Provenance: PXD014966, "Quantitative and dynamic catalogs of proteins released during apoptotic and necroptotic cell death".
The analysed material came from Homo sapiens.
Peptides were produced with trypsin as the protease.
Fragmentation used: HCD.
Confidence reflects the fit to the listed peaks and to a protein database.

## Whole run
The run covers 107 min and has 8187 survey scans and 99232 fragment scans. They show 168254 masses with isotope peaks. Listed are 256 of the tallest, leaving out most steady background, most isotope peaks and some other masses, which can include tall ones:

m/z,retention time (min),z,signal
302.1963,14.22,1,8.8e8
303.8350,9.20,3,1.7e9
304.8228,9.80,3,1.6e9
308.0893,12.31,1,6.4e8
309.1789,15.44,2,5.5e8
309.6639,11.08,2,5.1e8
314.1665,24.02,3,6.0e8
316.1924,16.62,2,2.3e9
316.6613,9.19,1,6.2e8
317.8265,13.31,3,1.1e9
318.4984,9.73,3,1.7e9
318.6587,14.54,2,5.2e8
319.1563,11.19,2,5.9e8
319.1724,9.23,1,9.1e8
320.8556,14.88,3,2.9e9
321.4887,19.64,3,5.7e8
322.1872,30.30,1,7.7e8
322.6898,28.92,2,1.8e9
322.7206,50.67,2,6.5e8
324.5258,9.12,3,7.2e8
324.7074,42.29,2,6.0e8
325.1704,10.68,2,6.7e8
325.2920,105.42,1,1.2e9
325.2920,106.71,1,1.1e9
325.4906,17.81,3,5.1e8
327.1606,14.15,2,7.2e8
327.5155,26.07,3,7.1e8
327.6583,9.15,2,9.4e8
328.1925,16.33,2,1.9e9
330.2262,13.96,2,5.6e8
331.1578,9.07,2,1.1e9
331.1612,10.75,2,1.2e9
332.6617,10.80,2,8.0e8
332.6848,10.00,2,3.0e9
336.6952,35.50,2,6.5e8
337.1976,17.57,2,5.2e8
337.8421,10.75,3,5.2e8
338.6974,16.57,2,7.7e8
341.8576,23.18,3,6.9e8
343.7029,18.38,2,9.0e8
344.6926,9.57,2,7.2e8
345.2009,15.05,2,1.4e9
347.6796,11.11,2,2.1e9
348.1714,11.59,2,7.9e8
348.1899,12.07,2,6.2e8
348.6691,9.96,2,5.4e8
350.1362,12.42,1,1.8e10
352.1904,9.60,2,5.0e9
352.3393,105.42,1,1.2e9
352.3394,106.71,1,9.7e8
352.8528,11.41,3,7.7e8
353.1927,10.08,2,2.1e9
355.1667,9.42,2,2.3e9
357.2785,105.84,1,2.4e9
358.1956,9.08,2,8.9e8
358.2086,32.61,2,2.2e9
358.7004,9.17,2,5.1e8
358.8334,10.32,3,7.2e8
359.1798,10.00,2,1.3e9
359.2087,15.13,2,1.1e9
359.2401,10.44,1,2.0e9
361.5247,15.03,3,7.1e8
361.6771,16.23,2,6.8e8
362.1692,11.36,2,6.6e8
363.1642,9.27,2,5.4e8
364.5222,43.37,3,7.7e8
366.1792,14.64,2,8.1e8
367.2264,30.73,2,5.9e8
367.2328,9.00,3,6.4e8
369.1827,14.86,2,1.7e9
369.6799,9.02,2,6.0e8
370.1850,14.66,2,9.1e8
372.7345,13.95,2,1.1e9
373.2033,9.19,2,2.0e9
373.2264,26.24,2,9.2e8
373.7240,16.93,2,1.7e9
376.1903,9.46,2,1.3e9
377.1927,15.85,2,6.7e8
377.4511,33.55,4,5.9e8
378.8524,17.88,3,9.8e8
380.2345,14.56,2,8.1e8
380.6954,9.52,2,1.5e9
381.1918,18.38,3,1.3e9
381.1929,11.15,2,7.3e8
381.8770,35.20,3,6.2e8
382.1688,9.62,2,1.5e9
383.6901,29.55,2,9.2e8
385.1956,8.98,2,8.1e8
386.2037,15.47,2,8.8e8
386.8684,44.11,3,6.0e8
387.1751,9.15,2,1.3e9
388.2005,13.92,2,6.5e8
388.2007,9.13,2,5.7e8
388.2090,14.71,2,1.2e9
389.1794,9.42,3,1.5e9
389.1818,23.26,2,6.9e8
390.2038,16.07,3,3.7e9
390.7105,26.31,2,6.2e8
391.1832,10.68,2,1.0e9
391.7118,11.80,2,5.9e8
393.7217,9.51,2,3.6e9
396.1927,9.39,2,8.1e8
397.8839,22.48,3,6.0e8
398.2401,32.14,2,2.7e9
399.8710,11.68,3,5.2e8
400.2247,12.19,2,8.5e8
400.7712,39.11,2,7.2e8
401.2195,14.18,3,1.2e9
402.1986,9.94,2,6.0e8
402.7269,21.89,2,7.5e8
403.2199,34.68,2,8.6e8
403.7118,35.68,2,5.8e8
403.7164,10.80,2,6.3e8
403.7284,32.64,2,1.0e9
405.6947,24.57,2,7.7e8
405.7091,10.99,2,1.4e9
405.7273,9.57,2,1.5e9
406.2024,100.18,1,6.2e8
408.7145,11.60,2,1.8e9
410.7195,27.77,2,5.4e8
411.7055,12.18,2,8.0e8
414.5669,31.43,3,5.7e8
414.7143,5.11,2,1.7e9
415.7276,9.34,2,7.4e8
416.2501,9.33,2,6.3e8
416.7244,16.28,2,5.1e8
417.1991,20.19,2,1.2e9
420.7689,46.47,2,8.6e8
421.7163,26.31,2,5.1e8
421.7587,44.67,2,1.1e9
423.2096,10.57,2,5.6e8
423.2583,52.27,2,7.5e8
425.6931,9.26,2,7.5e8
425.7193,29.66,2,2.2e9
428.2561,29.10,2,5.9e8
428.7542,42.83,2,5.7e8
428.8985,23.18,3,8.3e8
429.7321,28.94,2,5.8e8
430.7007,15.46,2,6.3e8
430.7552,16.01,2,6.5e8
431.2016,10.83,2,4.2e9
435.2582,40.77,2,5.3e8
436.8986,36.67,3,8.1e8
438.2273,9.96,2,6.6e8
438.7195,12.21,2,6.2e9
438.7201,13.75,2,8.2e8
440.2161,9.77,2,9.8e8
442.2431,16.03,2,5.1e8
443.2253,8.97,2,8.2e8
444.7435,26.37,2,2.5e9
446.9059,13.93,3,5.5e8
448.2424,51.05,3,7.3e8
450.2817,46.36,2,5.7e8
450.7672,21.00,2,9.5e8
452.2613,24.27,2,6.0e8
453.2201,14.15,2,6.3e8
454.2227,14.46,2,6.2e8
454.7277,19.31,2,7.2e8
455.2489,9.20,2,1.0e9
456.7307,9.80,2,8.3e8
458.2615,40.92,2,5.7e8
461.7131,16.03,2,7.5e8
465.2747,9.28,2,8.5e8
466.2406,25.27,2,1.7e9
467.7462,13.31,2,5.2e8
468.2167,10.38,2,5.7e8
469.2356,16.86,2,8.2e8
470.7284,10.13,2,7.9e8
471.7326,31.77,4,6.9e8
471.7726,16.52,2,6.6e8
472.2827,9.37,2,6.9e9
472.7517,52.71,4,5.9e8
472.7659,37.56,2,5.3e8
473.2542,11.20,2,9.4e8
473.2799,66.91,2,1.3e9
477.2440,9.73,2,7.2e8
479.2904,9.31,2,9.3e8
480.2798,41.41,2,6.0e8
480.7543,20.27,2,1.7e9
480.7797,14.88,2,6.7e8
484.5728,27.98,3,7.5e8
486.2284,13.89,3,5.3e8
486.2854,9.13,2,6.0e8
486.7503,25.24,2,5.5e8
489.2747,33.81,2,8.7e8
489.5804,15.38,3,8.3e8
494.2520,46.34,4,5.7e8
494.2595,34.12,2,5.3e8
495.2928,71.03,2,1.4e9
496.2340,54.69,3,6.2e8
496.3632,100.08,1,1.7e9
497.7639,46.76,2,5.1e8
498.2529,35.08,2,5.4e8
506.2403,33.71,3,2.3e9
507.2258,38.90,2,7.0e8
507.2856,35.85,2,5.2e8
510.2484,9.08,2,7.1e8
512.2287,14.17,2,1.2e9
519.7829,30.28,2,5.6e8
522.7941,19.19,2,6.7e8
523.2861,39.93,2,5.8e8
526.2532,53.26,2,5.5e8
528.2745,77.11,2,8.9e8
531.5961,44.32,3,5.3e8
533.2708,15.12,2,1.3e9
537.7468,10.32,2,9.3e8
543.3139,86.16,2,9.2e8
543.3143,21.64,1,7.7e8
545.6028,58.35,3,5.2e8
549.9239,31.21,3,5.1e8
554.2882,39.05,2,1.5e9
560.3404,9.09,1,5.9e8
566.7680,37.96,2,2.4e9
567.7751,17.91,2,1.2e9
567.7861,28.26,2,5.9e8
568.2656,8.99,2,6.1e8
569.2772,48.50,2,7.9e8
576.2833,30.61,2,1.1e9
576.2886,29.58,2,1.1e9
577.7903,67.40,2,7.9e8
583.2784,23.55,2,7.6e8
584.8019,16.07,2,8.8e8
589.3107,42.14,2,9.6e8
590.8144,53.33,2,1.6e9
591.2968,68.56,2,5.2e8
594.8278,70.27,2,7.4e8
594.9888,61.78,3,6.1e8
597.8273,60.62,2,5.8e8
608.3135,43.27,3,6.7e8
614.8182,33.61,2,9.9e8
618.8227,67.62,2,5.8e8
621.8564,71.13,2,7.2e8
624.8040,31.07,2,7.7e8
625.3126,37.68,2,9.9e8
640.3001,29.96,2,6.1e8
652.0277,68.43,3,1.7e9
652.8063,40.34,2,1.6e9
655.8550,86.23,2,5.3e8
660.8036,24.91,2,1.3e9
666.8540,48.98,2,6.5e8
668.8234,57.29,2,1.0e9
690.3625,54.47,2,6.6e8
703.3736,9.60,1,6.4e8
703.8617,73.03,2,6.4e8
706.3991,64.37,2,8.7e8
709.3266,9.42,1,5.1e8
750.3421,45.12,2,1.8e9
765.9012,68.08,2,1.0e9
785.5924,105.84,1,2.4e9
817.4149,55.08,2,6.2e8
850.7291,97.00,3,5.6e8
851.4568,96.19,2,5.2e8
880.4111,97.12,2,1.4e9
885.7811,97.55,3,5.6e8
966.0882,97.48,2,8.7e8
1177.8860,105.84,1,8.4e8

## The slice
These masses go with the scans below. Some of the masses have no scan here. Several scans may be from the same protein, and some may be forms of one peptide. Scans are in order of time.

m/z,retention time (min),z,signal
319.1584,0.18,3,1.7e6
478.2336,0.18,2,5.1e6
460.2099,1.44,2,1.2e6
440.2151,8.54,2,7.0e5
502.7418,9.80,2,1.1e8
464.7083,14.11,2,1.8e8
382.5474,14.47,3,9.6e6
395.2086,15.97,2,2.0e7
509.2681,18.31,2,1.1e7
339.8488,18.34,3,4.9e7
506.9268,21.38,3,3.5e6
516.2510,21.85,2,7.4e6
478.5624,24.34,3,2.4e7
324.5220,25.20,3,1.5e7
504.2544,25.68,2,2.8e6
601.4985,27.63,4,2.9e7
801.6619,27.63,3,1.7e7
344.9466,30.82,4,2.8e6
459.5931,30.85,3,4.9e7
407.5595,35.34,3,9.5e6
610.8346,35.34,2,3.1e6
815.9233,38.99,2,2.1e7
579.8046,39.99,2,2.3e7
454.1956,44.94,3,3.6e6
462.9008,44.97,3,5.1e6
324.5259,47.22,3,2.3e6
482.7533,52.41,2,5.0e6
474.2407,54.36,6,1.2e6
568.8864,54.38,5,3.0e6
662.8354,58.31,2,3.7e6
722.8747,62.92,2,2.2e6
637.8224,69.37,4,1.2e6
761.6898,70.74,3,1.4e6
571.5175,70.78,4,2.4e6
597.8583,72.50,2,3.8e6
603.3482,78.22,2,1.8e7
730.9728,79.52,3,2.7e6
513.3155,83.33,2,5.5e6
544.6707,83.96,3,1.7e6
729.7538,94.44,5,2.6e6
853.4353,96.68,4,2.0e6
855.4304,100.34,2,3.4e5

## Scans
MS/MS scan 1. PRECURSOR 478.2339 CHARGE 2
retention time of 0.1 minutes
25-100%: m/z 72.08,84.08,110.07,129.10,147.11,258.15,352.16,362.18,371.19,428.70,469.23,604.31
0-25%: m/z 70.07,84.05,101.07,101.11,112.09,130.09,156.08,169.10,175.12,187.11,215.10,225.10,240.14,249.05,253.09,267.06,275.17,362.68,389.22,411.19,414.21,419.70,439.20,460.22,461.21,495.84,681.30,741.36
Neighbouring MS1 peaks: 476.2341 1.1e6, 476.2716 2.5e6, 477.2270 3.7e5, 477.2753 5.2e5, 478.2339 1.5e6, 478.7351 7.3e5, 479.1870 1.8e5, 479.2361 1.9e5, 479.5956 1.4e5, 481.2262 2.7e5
What each peak is: y6(2+) at 371.19; y1-H2O at 129.10; immonium K-NH3 at 84.08; immonium H at 110.07; y5 at 604.31; immonium V at 72.08; y1 at 147.11; y7(2+) at 428.70; y6-H2O(2+) at 362.18; y2-NH3 at 258.15; b3 at 352.16; precursor-H2O(2+) at 469.23; y6-NH3(2+) at 362.68; internal DH at 253.09; y1-NH3 at 130.09; y7-H2O(2+) at 419.70; immonium Q-NH3 at 84.05; internal HS at 225.10; a2 at 187.11; immonium Q at 101.07; y3 at 389.22; y6 at 741.36; b2 at 215.10; y2 at 275.17; b6 at 681.30; immonium K at 101.11
Best match: VDHSQNQK
Estimated confidence: secure
Source protein: N-alpha-acetyltransferase 50 (NAA50, Q9GZZ1)

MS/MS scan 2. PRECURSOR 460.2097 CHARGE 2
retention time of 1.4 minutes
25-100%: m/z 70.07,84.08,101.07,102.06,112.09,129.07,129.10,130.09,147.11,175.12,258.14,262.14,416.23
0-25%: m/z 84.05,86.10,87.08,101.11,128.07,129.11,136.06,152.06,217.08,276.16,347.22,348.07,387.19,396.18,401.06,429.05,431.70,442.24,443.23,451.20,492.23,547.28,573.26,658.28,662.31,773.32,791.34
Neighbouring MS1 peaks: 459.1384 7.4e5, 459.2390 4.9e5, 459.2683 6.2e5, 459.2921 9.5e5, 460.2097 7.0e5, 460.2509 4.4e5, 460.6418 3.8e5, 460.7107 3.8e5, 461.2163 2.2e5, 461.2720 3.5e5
What each peak is: immonium K-NH3 at 84.08; a2 at 101.07; y1 at 147.11; y1-H2O at 129.10; y1-NH3 at 130.09; b2 at 129.07; immonium R-NH3 at 112.09; immonium E at 102.06; y2 at 262.14; y7(2+) at 431.70; y6(2+) at 396.18; y5 at 662.31; precursor-H2O(2+) at 451.20; immonium E-H2O at 84.05; b6 at 658.28; immonium K at 101.11; y4 at 547.28; immonium R at 129.11
Best match: GAEDREDK
Estimated confidence: secure
Source protein: Rho GTPase-activating protein 30 (ARHGAP30, Q7Z6I6)

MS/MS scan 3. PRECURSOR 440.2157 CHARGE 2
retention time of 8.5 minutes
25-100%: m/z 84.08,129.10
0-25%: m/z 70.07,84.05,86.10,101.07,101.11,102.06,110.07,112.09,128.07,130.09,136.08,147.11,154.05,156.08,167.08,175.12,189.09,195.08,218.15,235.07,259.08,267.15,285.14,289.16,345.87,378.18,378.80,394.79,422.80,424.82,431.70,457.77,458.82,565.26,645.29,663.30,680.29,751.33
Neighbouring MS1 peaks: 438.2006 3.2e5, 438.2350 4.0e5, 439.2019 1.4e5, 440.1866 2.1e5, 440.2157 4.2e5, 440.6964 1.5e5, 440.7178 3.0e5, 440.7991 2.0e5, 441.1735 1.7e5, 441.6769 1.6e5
What each peak is: immonium K-NH3 at 84.08; y1-H2O at 129.10; y1 at 147.11; y1-NH3 at 130.09; y2 at 218.15; immonium E-H2O at 84.05; y7 at 751.33; immonium E at 102.06; precursor-NH3(2+) at 431.70; a1 at 101.11; y6 at 680.29; y5 at 565.26
Best match: KADSMEAK
Estimated confidence: secure
Source protein: Rho GTPase-activating protein 30 (ARHGAP30, Q7Z6I6)

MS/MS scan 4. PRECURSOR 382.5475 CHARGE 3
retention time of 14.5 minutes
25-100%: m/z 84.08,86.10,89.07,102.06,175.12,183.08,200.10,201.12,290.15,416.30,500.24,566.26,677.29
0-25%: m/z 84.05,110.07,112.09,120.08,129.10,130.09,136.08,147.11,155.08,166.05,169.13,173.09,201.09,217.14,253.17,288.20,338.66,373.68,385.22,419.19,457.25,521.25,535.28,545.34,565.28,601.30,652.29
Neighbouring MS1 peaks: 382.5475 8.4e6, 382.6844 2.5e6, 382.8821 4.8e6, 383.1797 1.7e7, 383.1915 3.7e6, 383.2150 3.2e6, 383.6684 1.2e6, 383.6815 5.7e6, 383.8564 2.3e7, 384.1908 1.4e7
What each peak is: immonium L/I at 86.10; b4 at 500.24; immonium E at 102.06; immonium K-NH3 at 84.08; y3 at 416.30; immonium E-H2O at 84.05; y1-H2O at 129.10; y1 at 147.11; y4 at 545.34; b2-NH3 at 253.17; y1-NH3 at 130.09; immonium R-NH3 at 112.09; b5 at 601.30; b3 at 385.22
Best match: LRDDTELRK
Estimated confidence: secure
Source protein: Fumarylacetoacetase (FAH, P16930)

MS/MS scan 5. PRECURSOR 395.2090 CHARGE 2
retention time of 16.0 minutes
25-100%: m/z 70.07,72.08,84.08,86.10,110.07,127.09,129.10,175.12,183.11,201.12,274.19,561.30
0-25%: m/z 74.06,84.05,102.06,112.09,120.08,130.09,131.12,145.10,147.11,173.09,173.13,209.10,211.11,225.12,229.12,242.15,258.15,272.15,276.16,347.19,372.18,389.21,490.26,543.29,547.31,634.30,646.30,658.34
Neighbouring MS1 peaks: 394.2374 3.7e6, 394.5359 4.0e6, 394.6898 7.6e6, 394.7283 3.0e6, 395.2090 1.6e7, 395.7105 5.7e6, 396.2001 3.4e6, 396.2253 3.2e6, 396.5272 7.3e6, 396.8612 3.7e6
What each peak is: y2 at 274.19; immonium V at 72.08; a2 at 201.12; y5 at 561.30; y1 at 175.12; y3 at 389.21; a1 at 102.06; y4 at 490.26; immonium E-H2O at 84.05; b2-H2O at 211.11; immonium T at 74.06; immonium R-NH3 at 112.09; y5-H2O at 543.29; b2 at 229.12
Best match: EVATDVR
Estimated confidence: secure
Source protein: Cold shock domain-containing protein E1 (CSDE1, O75534)

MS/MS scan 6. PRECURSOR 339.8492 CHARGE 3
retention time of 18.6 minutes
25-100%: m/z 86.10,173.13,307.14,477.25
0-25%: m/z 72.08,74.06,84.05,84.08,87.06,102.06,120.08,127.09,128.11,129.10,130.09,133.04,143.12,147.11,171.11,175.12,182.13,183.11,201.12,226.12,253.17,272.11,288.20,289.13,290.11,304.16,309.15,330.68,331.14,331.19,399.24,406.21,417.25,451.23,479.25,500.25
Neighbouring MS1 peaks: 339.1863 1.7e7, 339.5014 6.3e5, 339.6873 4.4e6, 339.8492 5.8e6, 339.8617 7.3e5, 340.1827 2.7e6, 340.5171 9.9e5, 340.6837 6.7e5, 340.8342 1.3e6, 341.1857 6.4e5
Relative to scan 4, this peptide measures about 128.09 Da lighter. Recurring here: that scan's b4. Moved by the same mass: that scan's y3 to 288.20 (y2 here), y4 to 417.25 (y3 here).
What each peak is: immonium L/I at 86.10; y1 at 175.12; y2 at 288.20; b4 at 500.25; immonium E at 102.06; immonium E-H2O at 84.05; immonium T at 74.06; y3 at 417.25; y3-H2O at 399.24; b2-NH3(2+) at 127.09; b2-NH3 at 253.17
Best match: LRDDTELR
Estimated confidence: secure
Source protein: Fumarylacetoacetase (FAH, P16930)

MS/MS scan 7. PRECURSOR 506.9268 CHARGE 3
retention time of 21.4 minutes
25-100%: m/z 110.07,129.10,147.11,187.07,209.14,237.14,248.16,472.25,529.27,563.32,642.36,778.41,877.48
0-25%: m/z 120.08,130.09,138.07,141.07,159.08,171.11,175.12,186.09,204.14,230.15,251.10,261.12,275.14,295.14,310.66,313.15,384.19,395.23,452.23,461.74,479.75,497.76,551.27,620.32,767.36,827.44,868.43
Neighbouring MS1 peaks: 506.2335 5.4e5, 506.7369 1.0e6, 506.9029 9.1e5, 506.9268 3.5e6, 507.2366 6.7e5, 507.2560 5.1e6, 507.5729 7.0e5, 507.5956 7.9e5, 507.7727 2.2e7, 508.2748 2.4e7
What each peak is: y1-H2O at 129.10; y1 at 147.11; b12-H2O(2+) at 620.32; y1-NH3 at 130.09; y5 at 551.27
Best match: KLPSQPTTDTSTDK
Estimated confidence: uncertain
Source protein: Biorientation of chromosomes in cell division protein 1-like 1 (BOD1L1, Q8NFC6), if the peptide is right
Further peaks fit a co-eluting peptide: HVTNPAFTK, charge 2, m/z 507.77; its peaks: b2 at 237.14; y2 at 248.16; y3 at 395.23; b4 at 452.23; y5 at 563.32; y7 at 778.41; b8 at 868.43; y8 at 877.48

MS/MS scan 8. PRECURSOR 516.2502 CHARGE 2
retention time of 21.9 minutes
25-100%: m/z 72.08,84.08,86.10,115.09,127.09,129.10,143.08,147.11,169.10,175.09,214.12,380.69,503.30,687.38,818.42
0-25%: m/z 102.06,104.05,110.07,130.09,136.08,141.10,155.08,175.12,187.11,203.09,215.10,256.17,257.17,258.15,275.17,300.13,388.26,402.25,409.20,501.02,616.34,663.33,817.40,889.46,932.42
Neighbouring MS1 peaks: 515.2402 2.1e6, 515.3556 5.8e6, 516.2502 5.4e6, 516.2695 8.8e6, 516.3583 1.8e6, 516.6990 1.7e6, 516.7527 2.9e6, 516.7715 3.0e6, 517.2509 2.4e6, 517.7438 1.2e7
What each peak is: immonium V at 72.08; y6(2+) at 380.69; y4 at 503.30; y7 at 817.40; y5 at 663.33; y1 at 175.12; y7(2+) at 409.20; a2 at 187.11; b2 at 215.10; y3 at 402.25; y8 at 932.42
Best match: VDGPC(cam)TQVR
Estimated confidence: secure
Source protein: Large ribosomal subunit protein eL14 (RPL14, P50914)

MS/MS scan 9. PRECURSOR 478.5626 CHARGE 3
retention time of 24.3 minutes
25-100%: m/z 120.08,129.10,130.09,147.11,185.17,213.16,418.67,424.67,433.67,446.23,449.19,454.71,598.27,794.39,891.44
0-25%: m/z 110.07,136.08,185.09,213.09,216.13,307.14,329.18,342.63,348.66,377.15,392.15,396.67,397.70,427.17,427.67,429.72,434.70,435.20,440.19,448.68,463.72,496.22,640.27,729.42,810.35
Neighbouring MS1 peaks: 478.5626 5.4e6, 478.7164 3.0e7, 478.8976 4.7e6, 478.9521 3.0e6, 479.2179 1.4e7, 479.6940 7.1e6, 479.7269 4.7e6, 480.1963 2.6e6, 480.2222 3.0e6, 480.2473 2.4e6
What each peak is: y1-H2O at 129.10; y8 at 891.44; y1 at 147.11; y1-NH3 at 130.09; y7 at 794.39; y5 at 598.27; y8(2+) at 446.23; y7(2+) at 397.70; y4 at 435.20; a2 at 185.09; b2 at 213.09; y2 at 307.14; immonium Y at 136.08
Best match: PDDSKPPVYGAC(cam)K
Estimated confidence: secure
Source protein: Fumarylacetoacetase (FAH, P16930)

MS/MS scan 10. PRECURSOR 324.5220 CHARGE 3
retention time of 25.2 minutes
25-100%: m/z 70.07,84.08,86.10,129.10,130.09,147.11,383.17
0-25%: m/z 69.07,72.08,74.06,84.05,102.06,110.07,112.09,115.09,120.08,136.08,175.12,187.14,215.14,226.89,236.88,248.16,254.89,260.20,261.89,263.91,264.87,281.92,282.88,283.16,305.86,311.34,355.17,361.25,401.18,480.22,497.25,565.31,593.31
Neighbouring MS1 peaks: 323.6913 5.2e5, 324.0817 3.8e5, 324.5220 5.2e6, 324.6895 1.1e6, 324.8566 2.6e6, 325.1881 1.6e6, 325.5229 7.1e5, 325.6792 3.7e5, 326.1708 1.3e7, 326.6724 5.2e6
What each peak is: immonium P at 70.07; b3-H2O at 383.17; y1 at 147.11; immonium L/I at 86.10; y1-NH3 at 130.09; y1-H2O at 129.10; immonium K-NH3 at 84.08; internal IT-CO at 187.14; y3 at 361.25; immonium E-H2O at 84.05; y2 at 260.20; b4-H2O at 480.22; y1(2+) at 74.06; a1 at 102.06; b3 at 401.18; internal IT at 215.14; immonium R-NH3 at 112.09; b5-H2O at 593.31
Best match: EDRPITIK
Estimated confidence: probable
Source protein: Vacuolar protein sorting-associated protein 28 homolog (VPS28, Q9UK41)

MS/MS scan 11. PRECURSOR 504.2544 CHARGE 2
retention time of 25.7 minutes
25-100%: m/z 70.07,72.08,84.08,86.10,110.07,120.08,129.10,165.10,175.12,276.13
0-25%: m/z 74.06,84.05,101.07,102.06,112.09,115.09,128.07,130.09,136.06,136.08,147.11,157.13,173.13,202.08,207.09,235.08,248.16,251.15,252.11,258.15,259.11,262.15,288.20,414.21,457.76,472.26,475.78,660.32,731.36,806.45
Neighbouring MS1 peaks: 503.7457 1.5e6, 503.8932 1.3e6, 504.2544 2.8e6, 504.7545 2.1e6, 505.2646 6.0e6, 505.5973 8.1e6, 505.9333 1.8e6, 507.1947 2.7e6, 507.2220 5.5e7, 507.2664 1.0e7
What each peak is: immonium F at 120.08; immonium H at 110.07; immonium L/I at 86.10; immonium K-NH3 at 84.08; y1-H2O at 129.10; y1 at 147.11; b2 at 252.11; y1-NH3 at 130.09; precursor-CH4SO(2+) at 472.26; immonium T at 74.06; y2 at 248.16; b2-NH3 at 235.08
Best match: HNFTIM(ox)TK
Estimated confidence: probable
Source protein: Calcium-binding protein 39 (CAB39, Q9Y376)

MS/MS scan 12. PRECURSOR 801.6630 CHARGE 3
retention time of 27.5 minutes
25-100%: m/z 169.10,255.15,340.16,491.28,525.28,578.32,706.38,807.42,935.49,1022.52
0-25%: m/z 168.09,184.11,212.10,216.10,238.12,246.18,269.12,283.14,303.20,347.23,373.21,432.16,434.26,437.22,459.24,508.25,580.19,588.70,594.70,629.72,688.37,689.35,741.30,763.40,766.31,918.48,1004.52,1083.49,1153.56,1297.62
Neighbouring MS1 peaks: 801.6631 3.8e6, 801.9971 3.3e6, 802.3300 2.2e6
What each peak is: y8 at 807.42; y10 at 1022.52; a3 at 255.15; y6 at 578.32; y7 at 706.38; b2 at 169.10; y9 at 935.49; y5 at 491.28; y7-NH3 at 689.35; y11 at 1153.56; internal PN at 212.10; internal PN-CO at 184.11; internal NT at 216.10; y2 at 246.18; y13 at 1297.62; y3 at 347.23; y4 at 434.26; b3 at 283.14; y9-H2O(2+) at 459.24; y7-H2O at 688.37
Best match: APNTPASGANGDGSMSQTQSGSTVK + an iron(III) ion in place of three protons (+52.911 Da) (site open)
Estimated confidence: probable
Source protein: Protease 1 (P15636, Achromobacter lyticus), a common contaminant

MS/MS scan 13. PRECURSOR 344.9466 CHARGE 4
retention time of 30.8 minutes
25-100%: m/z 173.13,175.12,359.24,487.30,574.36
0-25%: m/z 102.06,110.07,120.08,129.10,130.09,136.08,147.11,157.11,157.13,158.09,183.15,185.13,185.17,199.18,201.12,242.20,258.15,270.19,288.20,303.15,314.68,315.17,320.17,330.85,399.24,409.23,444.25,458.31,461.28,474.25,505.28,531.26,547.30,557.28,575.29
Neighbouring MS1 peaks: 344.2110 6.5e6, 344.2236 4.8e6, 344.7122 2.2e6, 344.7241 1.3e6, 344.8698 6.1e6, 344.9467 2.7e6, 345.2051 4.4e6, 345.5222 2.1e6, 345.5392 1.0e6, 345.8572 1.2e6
What each peak is: b2 at 270.19; y1 at 147.11; y1-H2O at 129.10; immonium E at 102.06; immonium H at 110.07; a2 at 242.20; y1-NH3 at 130.09; b3 at 399.24; y2-NH3 at 258.15
Best match: RIEPADAHVLQK
Estimated confidence: probable
Source protein: N-alpha-acetyltransferase 50 (NAA50, Q9GZZ1)
Further peaks fit a co-eluting peptide: YRPGTVALR, charge 3, m/z 344.87; its peaks: y1 at 175.12; y2 at 288.20; b2 at 320.17; y3 at 359.24; y4 at 458.31; b4 at 474.25; b5 at 575.29

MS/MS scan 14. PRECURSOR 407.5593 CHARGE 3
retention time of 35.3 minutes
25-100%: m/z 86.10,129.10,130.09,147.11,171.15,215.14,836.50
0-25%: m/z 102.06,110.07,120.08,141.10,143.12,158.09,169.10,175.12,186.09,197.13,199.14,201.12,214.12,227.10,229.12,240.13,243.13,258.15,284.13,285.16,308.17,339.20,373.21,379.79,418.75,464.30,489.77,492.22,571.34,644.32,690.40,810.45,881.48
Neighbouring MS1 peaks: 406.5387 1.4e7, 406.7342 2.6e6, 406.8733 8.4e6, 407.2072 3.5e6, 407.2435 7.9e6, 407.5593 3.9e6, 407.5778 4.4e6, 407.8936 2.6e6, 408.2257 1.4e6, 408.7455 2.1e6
What each peak is: immonium L/I at 86.10; a2 at 215.14; y1 at 147.11; y1-H2O at 129.10; y1-NH3 at 130.09; b2 at 243.13; internal PA at 169.10; internal PA-CO at 141.10; immonium H at 110.07; immonium E at 102.06; y9(2+) at 489.77; internal PADAH at 492.22; internal PAD at 284.13; y7 at 810.45; y2-NH3 at 258.15; y8 at 881.48; internal EP at 227.10
Best match: IEPADAHVLQK
Estimated confidence: probable
Source protein: N-alpha-acetyltransferase 50 (NAA50, Q9GZZ1)

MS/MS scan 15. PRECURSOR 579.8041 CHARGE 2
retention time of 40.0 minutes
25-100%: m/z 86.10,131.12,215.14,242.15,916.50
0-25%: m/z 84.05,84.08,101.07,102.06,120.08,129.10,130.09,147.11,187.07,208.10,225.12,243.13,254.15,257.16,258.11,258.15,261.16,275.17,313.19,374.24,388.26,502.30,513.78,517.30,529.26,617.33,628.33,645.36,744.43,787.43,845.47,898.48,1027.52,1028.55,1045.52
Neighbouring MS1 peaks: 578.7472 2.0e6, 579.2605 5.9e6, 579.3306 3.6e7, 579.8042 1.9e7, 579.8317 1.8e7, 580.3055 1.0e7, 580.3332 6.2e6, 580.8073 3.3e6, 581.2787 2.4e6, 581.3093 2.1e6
What each peak is: immonium L/I at 86.10; a2 at 215.14; b2 at 243.13; b2-H2O at 225.12; y1 at 147.11; y1-H2O at 129.10; y7 at 787.43; y2 at 261.16; immonium E-H2O at 84.05; internal EG at 187.07; immonium Q at 101.07; immonium E at 102.06; immonium K-NH3 at 84.08; y8-H2O at 898.48; y9-H2O at 1027.52; y5 at 617.33; y4 at 502.30; y9 at 1045.52; y3 at 374.24; y1-NH3 at 130.09
Best match: IEEGLDQINK
Estimated confidence: secure
Source protein: Synaptosomal-associated protein 23 (SNAP23, O00161)
Further peaks fit a co-eluting peptide: LQATVQELQK, charge 2, m/z 579.33; its peaks: b2 at 242.15; y2 at 275.17; b3 at 313.19; y3 at 388.26; y4 at 517.30; y5 at 645.36; y6 at 744.43; y7 at 845.47

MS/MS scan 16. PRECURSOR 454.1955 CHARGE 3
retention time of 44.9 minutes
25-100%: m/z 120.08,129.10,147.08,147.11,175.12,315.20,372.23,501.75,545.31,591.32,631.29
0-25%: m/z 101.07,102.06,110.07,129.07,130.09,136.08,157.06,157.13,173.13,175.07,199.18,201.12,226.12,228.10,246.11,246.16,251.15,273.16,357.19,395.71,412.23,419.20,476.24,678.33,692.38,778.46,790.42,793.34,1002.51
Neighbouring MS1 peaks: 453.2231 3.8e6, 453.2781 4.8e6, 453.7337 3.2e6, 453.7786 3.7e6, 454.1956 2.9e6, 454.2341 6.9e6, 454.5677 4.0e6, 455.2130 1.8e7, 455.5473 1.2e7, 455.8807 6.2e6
What each peak is: -
Best match: no reliable match

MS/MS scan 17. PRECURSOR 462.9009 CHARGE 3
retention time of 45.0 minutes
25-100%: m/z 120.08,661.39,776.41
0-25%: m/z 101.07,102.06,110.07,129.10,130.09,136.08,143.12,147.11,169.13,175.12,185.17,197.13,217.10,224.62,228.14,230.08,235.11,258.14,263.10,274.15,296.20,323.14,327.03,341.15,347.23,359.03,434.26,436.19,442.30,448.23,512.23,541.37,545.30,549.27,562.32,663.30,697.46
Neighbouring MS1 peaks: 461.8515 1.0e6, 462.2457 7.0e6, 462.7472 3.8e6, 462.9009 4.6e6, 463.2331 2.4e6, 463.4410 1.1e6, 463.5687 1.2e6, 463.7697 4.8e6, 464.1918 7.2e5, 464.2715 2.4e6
What each peak is: y6 at 776.41; y1 at 147.11; y1-H2O at 129.10; b4-CH4SO at 448.23; immonium H at 110.07; y3 at 436.19; y5 at 663.30; y1-NH3 at 130.09; b4 at 512.23; y4 at 549.27; immonium E at 102.06; b2-CH4SO at 197.13; y2-H2O at 258.14
Best match: M(ox)LNHVLNIC(cam)EK
Estimated confidence: secure
Source protein: N-alpha-acetyltransferase 50 (NAA50, Q9GZZ1)
Further peaks fit a co-eluting peptide: FDVQSSLK, charge 2, m/z 462.24; its peaks: b2 at 263.10; y3 at 347.23; y4 at 434.26; y5 at 562.32; y6 at 661.39

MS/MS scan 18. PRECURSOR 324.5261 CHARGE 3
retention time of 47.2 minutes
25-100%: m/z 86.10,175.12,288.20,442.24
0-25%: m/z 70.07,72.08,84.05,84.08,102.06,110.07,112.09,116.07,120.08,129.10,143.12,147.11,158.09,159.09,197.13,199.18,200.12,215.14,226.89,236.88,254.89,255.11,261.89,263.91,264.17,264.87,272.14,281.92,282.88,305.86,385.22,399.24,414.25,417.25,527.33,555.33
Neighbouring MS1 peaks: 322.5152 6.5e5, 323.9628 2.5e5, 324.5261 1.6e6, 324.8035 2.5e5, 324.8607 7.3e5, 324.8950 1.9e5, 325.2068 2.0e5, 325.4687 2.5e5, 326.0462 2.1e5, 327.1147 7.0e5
What each peak is: immonium L/I at 86.10; b4 at 442.24; y2 at 288.20; y1 at 175.12; y3 at 417.25; y3-H2O at 399.24; immonium E at 102.06; b2 at 272.14; b2-NH3 at 255.11; y1-NH3 at 158.09; immonium E-H2O at 84.05; a5 at 527.33; b5 at 555.33; a4 at 414.25; y3-H2O(2+) at 200.12; b3 at 385.22; immonium R-NH3 at 112.09
Best match: DRLGLEIR
Estimated confidence: secure
Source protein: Kinetochore protein Spc25 (SPC25, Q9HBM1)

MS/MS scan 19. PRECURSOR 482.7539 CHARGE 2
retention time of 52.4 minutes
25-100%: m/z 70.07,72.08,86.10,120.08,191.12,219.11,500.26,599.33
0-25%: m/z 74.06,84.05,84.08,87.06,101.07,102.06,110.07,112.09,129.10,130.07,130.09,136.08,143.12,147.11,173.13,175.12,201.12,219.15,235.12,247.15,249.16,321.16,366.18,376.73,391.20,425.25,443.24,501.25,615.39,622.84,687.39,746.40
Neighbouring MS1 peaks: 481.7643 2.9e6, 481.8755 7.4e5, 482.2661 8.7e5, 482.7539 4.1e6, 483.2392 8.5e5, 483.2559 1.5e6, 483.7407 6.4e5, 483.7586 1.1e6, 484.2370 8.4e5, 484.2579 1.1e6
What each peak is: immonium F at 120.08; y5 at 500.26; immonium P at 70.07; immonium V at 72.08; a2 at 191.12; b2 at 219.11; y6 at 599.33; y1 at 175.12; internal FV-CO at 219.15; y7 at 746.40; y4 at 443.24; b3 at 366.18; immonium R-NH3 at 112.09; internal FV at 247.15; immonium N at 87.06
Best match: AFFVGPGNR
Estimated confidence: secure
Source protein: Fumarylacetoacetase (FAH, P16930)

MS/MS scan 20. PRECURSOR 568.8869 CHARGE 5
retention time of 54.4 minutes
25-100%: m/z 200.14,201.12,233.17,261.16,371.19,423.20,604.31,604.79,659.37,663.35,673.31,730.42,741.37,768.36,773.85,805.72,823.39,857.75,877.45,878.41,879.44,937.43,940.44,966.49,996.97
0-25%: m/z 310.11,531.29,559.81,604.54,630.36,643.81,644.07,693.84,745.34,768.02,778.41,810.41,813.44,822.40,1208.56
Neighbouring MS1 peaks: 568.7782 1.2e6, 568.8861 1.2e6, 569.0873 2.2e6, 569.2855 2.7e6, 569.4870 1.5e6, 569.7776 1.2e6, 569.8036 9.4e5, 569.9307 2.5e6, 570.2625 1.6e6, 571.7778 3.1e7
What each peak is: y17(2+) at 940.44; y14(2+) at 773.85; y10(2+) at 604.79; y15(2+) at 823.39; y24(3+) at 857.75; y18(2+) at 996.97; y22(3+) at 805.72; y21(3+)+i at 768.36; y11(2+) at 673.31; y5 at 604.31; y6(2+) at 371.19; y6 at 741.37; internal IDGH at 423.20; y21(3+) at 768.02; y13(2+) at 745.34; internal DGH at 310.11; y10 at 1208.56
Best match: IGVGVIDGHIYAVGGSHGC(cam)IHHNSVER
Estimated confidence: secure
Source protein: Kelch-like ECH-associated protein 1 (KEAP1, Q14145)

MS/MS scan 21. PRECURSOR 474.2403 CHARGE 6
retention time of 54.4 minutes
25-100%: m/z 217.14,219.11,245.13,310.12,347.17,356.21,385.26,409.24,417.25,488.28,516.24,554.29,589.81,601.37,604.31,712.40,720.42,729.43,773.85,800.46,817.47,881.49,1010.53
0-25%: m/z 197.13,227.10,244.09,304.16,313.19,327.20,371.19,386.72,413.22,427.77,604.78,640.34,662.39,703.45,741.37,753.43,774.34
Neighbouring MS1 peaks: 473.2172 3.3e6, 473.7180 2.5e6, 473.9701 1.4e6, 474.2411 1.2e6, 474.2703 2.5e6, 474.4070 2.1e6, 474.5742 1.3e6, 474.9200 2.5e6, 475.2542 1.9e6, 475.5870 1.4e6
The same neutral mass as scan 20, at another charge and at about the same time. Shared peaks include scan 20's y5, y6, y6(2+), y10(2+) and y14(2+).
What each peak is: y5 at 604.31; y14(2+) at 773.85; y14(3+) at 516.24; y2 at 304.16; y6(2+) at 371.19; y10(2+) at 604.78; b4 at 327.20; y6 at 741.37
Best match: IGVGVIDGHIYAVGGSHGC(cam)IHHNSVER
Estimated confidence: uncertain
Source protein: Kelch-like ECH-associated protein 1 (KEAP1, Q14145), if the peptide is right
Further peaks fit a co-eluting peptide: FAQLALER, charge 2, m/z 474.27; its peaks: b2 at 219.11; b3 at 347.17; y3 at 417.25; y4 at 488.28; y5 at 601.37; y6 at 729.43; y7 at 800.46

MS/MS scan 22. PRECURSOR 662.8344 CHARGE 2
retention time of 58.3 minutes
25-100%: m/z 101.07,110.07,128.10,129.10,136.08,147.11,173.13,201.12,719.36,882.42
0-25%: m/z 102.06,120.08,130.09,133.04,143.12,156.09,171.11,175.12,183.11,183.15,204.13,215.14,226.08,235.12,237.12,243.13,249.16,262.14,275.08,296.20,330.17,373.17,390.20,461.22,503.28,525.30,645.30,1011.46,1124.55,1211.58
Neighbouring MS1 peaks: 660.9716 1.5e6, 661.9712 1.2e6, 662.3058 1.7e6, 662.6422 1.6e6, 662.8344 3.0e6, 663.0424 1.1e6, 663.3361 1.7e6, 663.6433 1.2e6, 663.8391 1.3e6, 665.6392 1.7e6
What each peak is: a2 at 173.13; b2 at 201.12; y7 at 882.42; y1-H2O at 129.10; immonium Y at 136.08; y6 at 719.36; y1 at 147.11; immonium Q at 101.07; y8 at 1011.46; b3-H2O at 296.20; internal LE at 243.13; internal LE-CO at 215.14; y1-NH3 at 130.09; y10 at 1211.58; y4 at 503.28; y9 at 1124.55; immonium E at 102.06; internal SLE at 330.17; y3 at 390.20; b2-H2O at 183.11; y3-NH3 at 373.17; y2 at 262.14
Best match: ISLEYSELQDK
Estimated confidence: secure
Source protein: E3 ubiquitin-protein ligase BRE1B (RNF40, O75150)

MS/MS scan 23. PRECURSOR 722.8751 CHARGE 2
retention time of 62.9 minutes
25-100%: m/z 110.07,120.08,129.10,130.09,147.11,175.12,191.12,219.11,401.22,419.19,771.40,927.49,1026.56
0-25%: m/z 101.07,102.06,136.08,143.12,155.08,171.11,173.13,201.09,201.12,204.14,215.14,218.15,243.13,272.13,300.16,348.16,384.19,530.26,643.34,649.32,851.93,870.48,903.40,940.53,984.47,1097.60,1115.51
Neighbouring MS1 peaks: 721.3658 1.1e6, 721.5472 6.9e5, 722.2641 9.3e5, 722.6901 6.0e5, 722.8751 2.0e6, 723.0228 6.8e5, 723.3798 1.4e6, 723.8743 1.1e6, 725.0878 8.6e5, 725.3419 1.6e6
What each peak is: y8 at 927.49; immonium F at 120.08; b2 at 219.11; y3 at 401.22; a2 at 191.12; y1 at 175.12; y9 at 1026.56; y6 at 771.40; b4 at 419.19; b3 at 348.16; internal AEA at 272.13; internal AE at 201.09; y10 at 1097.60; y7 at 870.48; immonium Q at 101.07; internal LE at 243.13; immonium E at 102.06; y4 at 530.26; y5 at 643.34; internal AV-CO at 143.12; internal LE-CO at 215.14; y3-NH3 at 384.19; internal EAV at 300.16; internal AV at 171.11
Best match: FAEAVGVQLEPER
Estimated confidence: secure
Source protein: Rho GTPase-activating protein 30 (ARHGAP30, Q7Z6I6)

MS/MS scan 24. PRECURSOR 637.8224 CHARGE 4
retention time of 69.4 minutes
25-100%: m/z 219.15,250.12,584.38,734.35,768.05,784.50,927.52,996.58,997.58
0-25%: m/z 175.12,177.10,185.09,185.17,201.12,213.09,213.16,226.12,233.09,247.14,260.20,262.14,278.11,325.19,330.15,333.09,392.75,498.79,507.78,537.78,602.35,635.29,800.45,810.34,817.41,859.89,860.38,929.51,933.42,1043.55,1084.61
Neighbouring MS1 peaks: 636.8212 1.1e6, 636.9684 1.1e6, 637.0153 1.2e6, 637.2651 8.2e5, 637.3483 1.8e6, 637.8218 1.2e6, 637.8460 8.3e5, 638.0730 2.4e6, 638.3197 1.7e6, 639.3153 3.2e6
What each peak is: a2 at 219.15; y9 at 997.58; y5 at 584.38; y20(3+) at 768.05; b15-NH3(2+) at 860.38; internal GC(cam)D at 333.09; b15-H2O(2+) at 859.89; internal VPQ at 325.19; y2 at 260.20; b2 at 247.14; y10 at 1084.61; b16(2+) at 933.42
Best match: VFGC(cam)DLQEHLQHSGQEVPQVLK
Estimated confidence: probable
Source protein: Rho GTPase-activating protein 30 (ARHGAP30, Q7Z6I6)

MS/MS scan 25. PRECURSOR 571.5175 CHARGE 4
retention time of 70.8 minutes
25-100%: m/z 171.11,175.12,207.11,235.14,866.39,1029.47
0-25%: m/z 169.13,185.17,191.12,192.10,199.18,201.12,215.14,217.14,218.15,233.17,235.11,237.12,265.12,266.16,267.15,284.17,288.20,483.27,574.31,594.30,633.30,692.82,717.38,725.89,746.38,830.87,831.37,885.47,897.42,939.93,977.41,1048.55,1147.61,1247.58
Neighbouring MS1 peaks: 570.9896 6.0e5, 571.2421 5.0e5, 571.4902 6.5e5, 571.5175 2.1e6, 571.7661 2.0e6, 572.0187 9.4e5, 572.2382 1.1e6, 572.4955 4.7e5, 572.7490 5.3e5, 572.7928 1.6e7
What each peak is: b2 at 171.11; y14(2+) at 866.39; y15(2+) at 939.93; y13(2+)+i at 831.37; y11(2+) at 692.82; y13(2+) at 830.87; y10 at 1247.58; y2 at 284.17; y4 at 483.27; y2-NH3 at 267.15; y5-NH3 at 594.30; y2-H2O at 266.16
Best match: GLSFFAFEHSEEYQQAQHK
Estimated confidence: probable
Source protein: Ribosome quality control complex subunit TCF25 (TCF25, Q9BQ70)

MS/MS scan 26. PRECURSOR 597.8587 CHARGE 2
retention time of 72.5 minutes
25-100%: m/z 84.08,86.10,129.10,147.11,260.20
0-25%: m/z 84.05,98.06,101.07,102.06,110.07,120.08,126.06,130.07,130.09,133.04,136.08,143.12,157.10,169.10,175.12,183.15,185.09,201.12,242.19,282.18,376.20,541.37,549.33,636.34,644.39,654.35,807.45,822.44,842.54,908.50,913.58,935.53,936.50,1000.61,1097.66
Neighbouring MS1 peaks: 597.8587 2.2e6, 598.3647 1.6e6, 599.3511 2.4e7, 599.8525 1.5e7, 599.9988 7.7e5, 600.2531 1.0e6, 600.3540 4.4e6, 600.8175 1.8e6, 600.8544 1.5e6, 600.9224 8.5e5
What each peak is: immonium L/I at 86.10; y1 at 147.11; y1-H2O at 129.10; immonium K-NH3 at 84.08; y2 at 260.20; y1-NH3 at 130.09; y5 at 541.37; b9 at 822.44; b7 at 654.35; y11(2+) at 549.33; b10 at 935.53; y10 at 1000.61; b7-H2O at 636.34; internal PS at 185.09; internal IPA at 282.18; internal PS-CO at 157.10; y8 at 842.54; y9 at 913.58; y2-H2O at 242.19; internal SI at 201.12; y11 at 1097.66; internal PA at 169.10
Best match: PPSATSIPAILK
Estimated confidence: secure
Source protein: Pre-mRNA-processing factor 19 (PRPF19, Q9UMS4)

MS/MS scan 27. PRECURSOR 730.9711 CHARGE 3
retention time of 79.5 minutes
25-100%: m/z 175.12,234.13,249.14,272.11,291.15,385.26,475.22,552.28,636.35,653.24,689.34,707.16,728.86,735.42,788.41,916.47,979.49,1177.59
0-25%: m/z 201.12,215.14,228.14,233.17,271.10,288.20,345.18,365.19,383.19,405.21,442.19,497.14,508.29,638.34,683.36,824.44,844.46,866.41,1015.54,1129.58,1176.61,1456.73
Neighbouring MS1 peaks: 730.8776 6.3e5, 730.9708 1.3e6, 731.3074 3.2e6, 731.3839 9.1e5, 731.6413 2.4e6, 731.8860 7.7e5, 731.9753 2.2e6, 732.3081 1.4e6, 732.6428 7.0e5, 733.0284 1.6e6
What each peak is: -
Best match: no peptide assigned

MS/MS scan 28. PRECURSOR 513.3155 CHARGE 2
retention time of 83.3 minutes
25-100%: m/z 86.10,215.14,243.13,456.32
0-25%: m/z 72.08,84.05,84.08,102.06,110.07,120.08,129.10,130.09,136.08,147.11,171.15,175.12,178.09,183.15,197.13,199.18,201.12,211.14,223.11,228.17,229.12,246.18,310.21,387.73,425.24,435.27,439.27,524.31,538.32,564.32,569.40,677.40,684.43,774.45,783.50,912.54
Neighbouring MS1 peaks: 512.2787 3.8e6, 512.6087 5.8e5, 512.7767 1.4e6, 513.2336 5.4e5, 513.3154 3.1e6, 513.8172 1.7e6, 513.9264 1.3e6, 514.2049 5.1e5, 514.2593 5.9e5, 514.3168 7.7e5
What each peak is: immonium L/I at 86.10; a2 at 215.14; b2 at 243.13; y4 at 456.32; immonium V at 72.08; y7 at 783.50; y5 at 569.40; internal IP at 211.14; y6 at 684.43; immonium E at 102.06; internal PLV at 310.21; internal IP-CO at 183.15; y2 at 246.18; y1 at 147.11; y1-H2O at 129.10; immonium K-NH3 at 84.08; y1-NH3 at 130.09; immonium E-H2O at 84.05; internal EV-CO at 201.12; internal VDIP at 425.24; y8 at 912.54; y2-H2O at 228.17; internal EV at 229.12
Best match: LEVDIPLVK
Estimated confidence: secure
Source protein: Eukaryotic translation initiation factor 4 gamma 2 (EIF4G2, P78344)

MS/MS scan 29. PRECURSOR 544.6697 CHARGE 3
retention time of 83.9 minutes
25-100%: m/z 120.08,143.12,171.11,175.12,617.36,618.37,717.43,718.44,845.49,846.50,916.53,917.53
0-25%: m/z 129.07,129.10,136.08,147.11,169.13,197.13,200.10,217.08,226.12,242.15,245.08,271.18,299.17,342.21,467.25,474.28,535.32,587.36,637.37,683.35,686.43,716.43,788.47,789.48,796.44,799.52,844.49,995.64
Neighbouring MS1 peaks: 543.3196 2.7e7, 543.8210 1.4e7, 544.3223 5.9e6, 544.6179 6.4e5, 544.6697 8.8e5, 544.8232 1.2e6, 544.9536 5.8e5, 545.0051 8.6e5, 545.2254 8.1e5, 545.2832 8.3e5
What each peak is: y1 at 175.12; y5 at 587.36; y4 at 474.28; y9 at 995.64; b6 at 637.37; y7 at 799.52; y6 at 686.43; b2 at 226.12
Best match: PQLQGIPVLVLGNKR
Estimated confidence: probable
Source protein: ADP-ribosylation factor-like protein 8B (ARL8B, Q9NVJ2) (or a close relative)

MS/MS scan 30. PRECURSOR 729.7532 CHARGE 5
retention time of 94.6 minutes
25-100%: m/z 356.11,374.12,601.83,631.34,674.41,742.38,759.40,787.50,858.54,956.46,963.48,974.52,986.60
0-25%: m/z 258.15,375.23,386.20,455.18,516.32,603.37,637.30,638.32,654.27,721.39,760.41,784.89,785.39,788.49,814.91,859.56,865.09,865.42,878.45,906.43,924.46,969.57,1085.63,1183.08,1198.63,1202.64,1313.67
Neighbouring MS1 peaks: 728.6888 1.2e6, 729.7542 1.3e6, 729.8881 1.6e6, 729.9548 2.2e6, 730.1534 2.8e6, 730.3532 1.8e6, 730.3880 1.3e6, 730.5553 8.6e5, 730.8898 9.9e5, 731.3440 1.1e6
What each peak is: y6 at 759.40; y16(2+) at 956.46; y5 at 631.34; y6-NH3 at 742.38; y4 at 516.32; b15-NH3(2+) at 785.39; y2-NH3 at 258.15; b15-H2O(2+) at 784.89; b12(2+) at 637.30; y3-NH3 at 386.20; b9-NH3(2+) at 455.18; y16-CH4SO(2+) at 924.46; y7 at 906.43
Best match: VQGSC(cam)EGAHPHLLLSFPYGHLSFGFM(ox)QDLQQK
Estimated confidence: uncertain
Source protein: Macrosialin (CD68, P34810), if the peptide is right
Further peaks fit a co-eluting peptide: EDEVQAIATLIEK, charge 2, m/z 729.89; its peaks: b3 at 374.12; y5 at 603.37; y6 at 674.41; y7 at 787.50; y8 at 858.54

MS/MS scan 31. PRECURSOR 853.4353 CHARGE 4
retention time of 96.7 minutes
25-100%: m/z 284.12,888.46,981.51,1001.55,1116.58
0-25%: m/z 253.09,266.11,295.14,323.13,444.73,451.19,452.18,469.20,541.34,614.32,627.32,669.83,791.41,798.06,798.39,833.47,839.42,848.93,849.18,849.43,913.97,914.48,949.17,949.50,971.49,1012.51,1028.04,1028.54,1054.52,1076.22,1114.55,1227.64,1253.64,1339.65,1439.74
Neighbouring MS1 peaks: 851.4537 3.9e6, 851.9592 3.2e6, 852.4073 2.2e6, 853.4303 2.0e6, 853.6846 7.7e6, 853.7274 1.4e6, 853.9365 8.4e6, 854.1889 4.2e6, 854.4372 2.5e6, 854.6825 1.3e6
What each peak is: y10 at 1001.55; internal PGE at 284.12; y27(3+) at 981.51; y11 at 1116.58; y12 at 1253.64; y19(2+)+i at 1028.54; precursor-NH3(4+) at 849.18; precursor-NH3(4+)+i at 849.43; b5-H2O at 451.19; y19(2+) at 1028.04; b3-NH3 at 266.11; internal HD at 253.09; b4-NH3 at 323.13; y12(2+) at 627.32; y26(3+)+i at 949.50; b13-H2O(2+) at 669.83; y8 at 833.47; b5-NH3 at 452.18; y14 at 1439.74; precursor-H2O(4+) at 848.93; b16-H2O(2+) at 839.42; y26(3+) at 949.17; b5 at 469.20
Best match: QGPGEPPPRPDLDPELYLSVHDPAGALQAAFR
Estimated confidence: probable
Source protein: Tapasin (TAPBP, O15533)

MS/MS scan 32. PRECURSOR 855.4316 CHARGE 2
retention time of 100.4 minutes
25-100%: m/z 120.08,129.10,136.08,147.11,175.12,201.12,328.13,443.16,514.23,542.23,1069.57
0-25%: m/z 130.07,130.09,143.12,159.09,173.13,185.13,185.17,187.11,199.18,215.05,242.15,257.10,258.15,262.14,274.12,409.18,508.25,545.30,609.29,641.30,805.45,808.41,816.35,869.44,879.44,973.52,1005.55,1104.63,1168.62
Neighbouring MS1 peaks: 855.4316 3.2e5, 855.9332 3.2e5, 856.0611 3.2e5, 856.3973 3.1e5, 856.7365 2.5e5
What each peak is: immonium F at 120.08; b4 at 443.16; b5 at 542.23; y1-H2O at 129.10; y1 at 147.11; a5 at 514.23; b3 at 328.13; internal SL at 201.12; y9 at 1069.57; y7 at 869.44; y10 at 1168.62; y3 at 409.18; y5 at 609.29; y1-NH3 at 130.09; internal VS at 187.11; y5-CH4SO at 545.30; b2 at 257.10; y2 at 262.14; internal SL-CO at 173.13; y10-CH4SO at 1104.63; y4 at 508.25; internal IA at 185.13; b6 at 641.30
Best match: C(pyrocam)IADVVSLFITVM(ox)DK
Estimated confidence: favoured
Source protein: Vacuolar protein sorting-associated protein 28 homolog (VPS28, Q9UK41), if the peptide is right

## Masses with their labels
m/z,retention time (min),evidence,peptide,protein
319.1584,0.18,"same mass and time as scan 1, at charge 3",VDHSQNQK,NAA50
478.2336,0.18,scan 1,VDHSQNQK,NAA50
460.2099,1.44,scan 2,GAEDREDK,ARHGAP30
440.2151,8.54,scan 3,KADSMEAK,ARHGAP30
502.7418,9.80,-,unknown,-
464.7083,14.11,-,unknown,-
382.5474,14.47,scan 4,LRDDTELRK,FAH
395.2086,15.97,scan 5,EVATDVR,CSDE1
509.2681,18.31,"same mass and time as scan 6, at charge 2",LRDDTELR,FAH
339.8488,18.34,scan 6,LRDDTELR,FAH
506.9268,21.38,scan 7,KLPSQPTTDTSTDK (uncertain),"BOD1L1, if the peptide is right"
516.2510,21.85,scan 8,VDGPC(cam)TQVR,RPL14
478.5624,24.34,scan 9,PDDSKPPVYGAC(cam)K,FAH
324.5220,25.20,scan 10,EDRPITIK,VPS28
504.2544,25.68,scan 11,HNFTIM(ox)TK,CAB39
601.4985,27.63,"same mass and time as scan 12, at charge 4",APNTPASGANGDGSMSQTQSGSTVK with an iron(III) ion in place of three protons (+52.911 Da) (unlocalised),"Protease 1 (P15636) of Achromobacter lyticus, a contaminant"
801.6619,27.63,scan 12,"APNTPASGANGDGSMSQTQSGSTVK and an iron(III) ion in place of three protons (+52.911 Da), position not fixed by the fragments","Protease 1 (P15636) of Achromobacter lyticus, a contaminant"
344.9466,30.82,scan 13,RIEPADAHVLQK,NAA50
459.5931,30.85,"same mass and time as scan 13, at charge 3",RIEPADAHVLQK,NAA50
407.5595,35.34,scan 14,IEPADAHVLQK,NAA50
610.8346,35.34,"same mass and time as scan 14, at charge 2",IEPADAHVLQK,NAA50
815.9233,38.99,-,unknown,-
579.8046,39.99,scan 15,IEEGLDQINK,SNAP23
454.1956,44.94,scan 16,unknown,-
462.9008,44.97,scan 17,M(ox)LNHVLNIC(cam)EK,NAA50
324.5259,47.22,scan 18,DRLGLEIR,SPC25
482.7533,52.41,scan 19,AFFVGPGNR,FAH
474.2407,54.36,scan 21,IGVGVIDGHIYAVGGSHGC(cam)IHHNSVER (uncertain),"KEAP1, if the peptide is right"
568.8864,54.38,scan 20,IGVGVIDGHIYAVGGSHGC(cam)IHHNSVER,KEAP1
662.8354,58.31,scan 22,ISLEYSELQDK,RNF40
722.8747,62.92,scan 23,FAEAVGVQLEPER,ARHGAP30
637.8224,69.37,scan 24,VFGC(cam)DLQEHLQHSGQEVPQVLK,ARHGAP30
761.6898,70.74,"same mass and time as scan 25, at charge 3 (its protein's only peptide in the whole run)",GLSFFAFEHSEEYQQAQHK,TCF25 (rests on one peptide)
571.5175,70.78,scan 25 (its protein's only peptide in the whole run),GLSFFAFEHSEEYQQAQHK,TCF25 (rests on one peptide)
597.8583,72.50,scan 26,PPSATSIPAILK,PRPF19
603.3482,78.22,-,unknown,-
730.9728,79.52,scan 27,unknown,-
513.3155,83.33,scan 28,LEVDIPLVK,EIF4G2
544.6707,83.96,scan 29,PQLQGIPVLVLGNKR,ARL8B (or a close relative)
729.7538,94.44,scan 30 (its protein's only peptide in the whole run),VQGSC(cam)EGAHPHLLLSFPYGHLSFGFM(ox)QDLQQK (uncertain),"CD68, if the peptide is right (rests on one peptide)"
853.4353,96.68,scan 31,QGPGEPPPRPDLDPELYLSVHDPAGALQAAFR,TAPBP
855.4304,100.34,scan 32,C(pyrocam)IADVVSLFITVM(ox)DK (uncertain),"VPS28, if the peptide is right"

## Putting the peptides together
- Scans 1, 13, 14 and 17: 4 peptides of N-alpha-acetyltransferase 50 (NAA50, Q9GZZ1). These scans cover residues 63-70, 92-102 and 141-152 of its 169 residues.
- Scans 2, 3, 23 and 24: 4 peptides of Rho GTPase-activating protein 30 (ARHGAP30, Q7Z6I6). These scans cover residues 17-38, 114-126, 309-316 and 725-732 of its 1101 residues.
- Scans 4, 6, 9 and 19: 4 peptides of Fumarylacetoacetase (FAH, P16930). These scans cover residues 96-104, 182-194 and 203-211 of its 419 residues.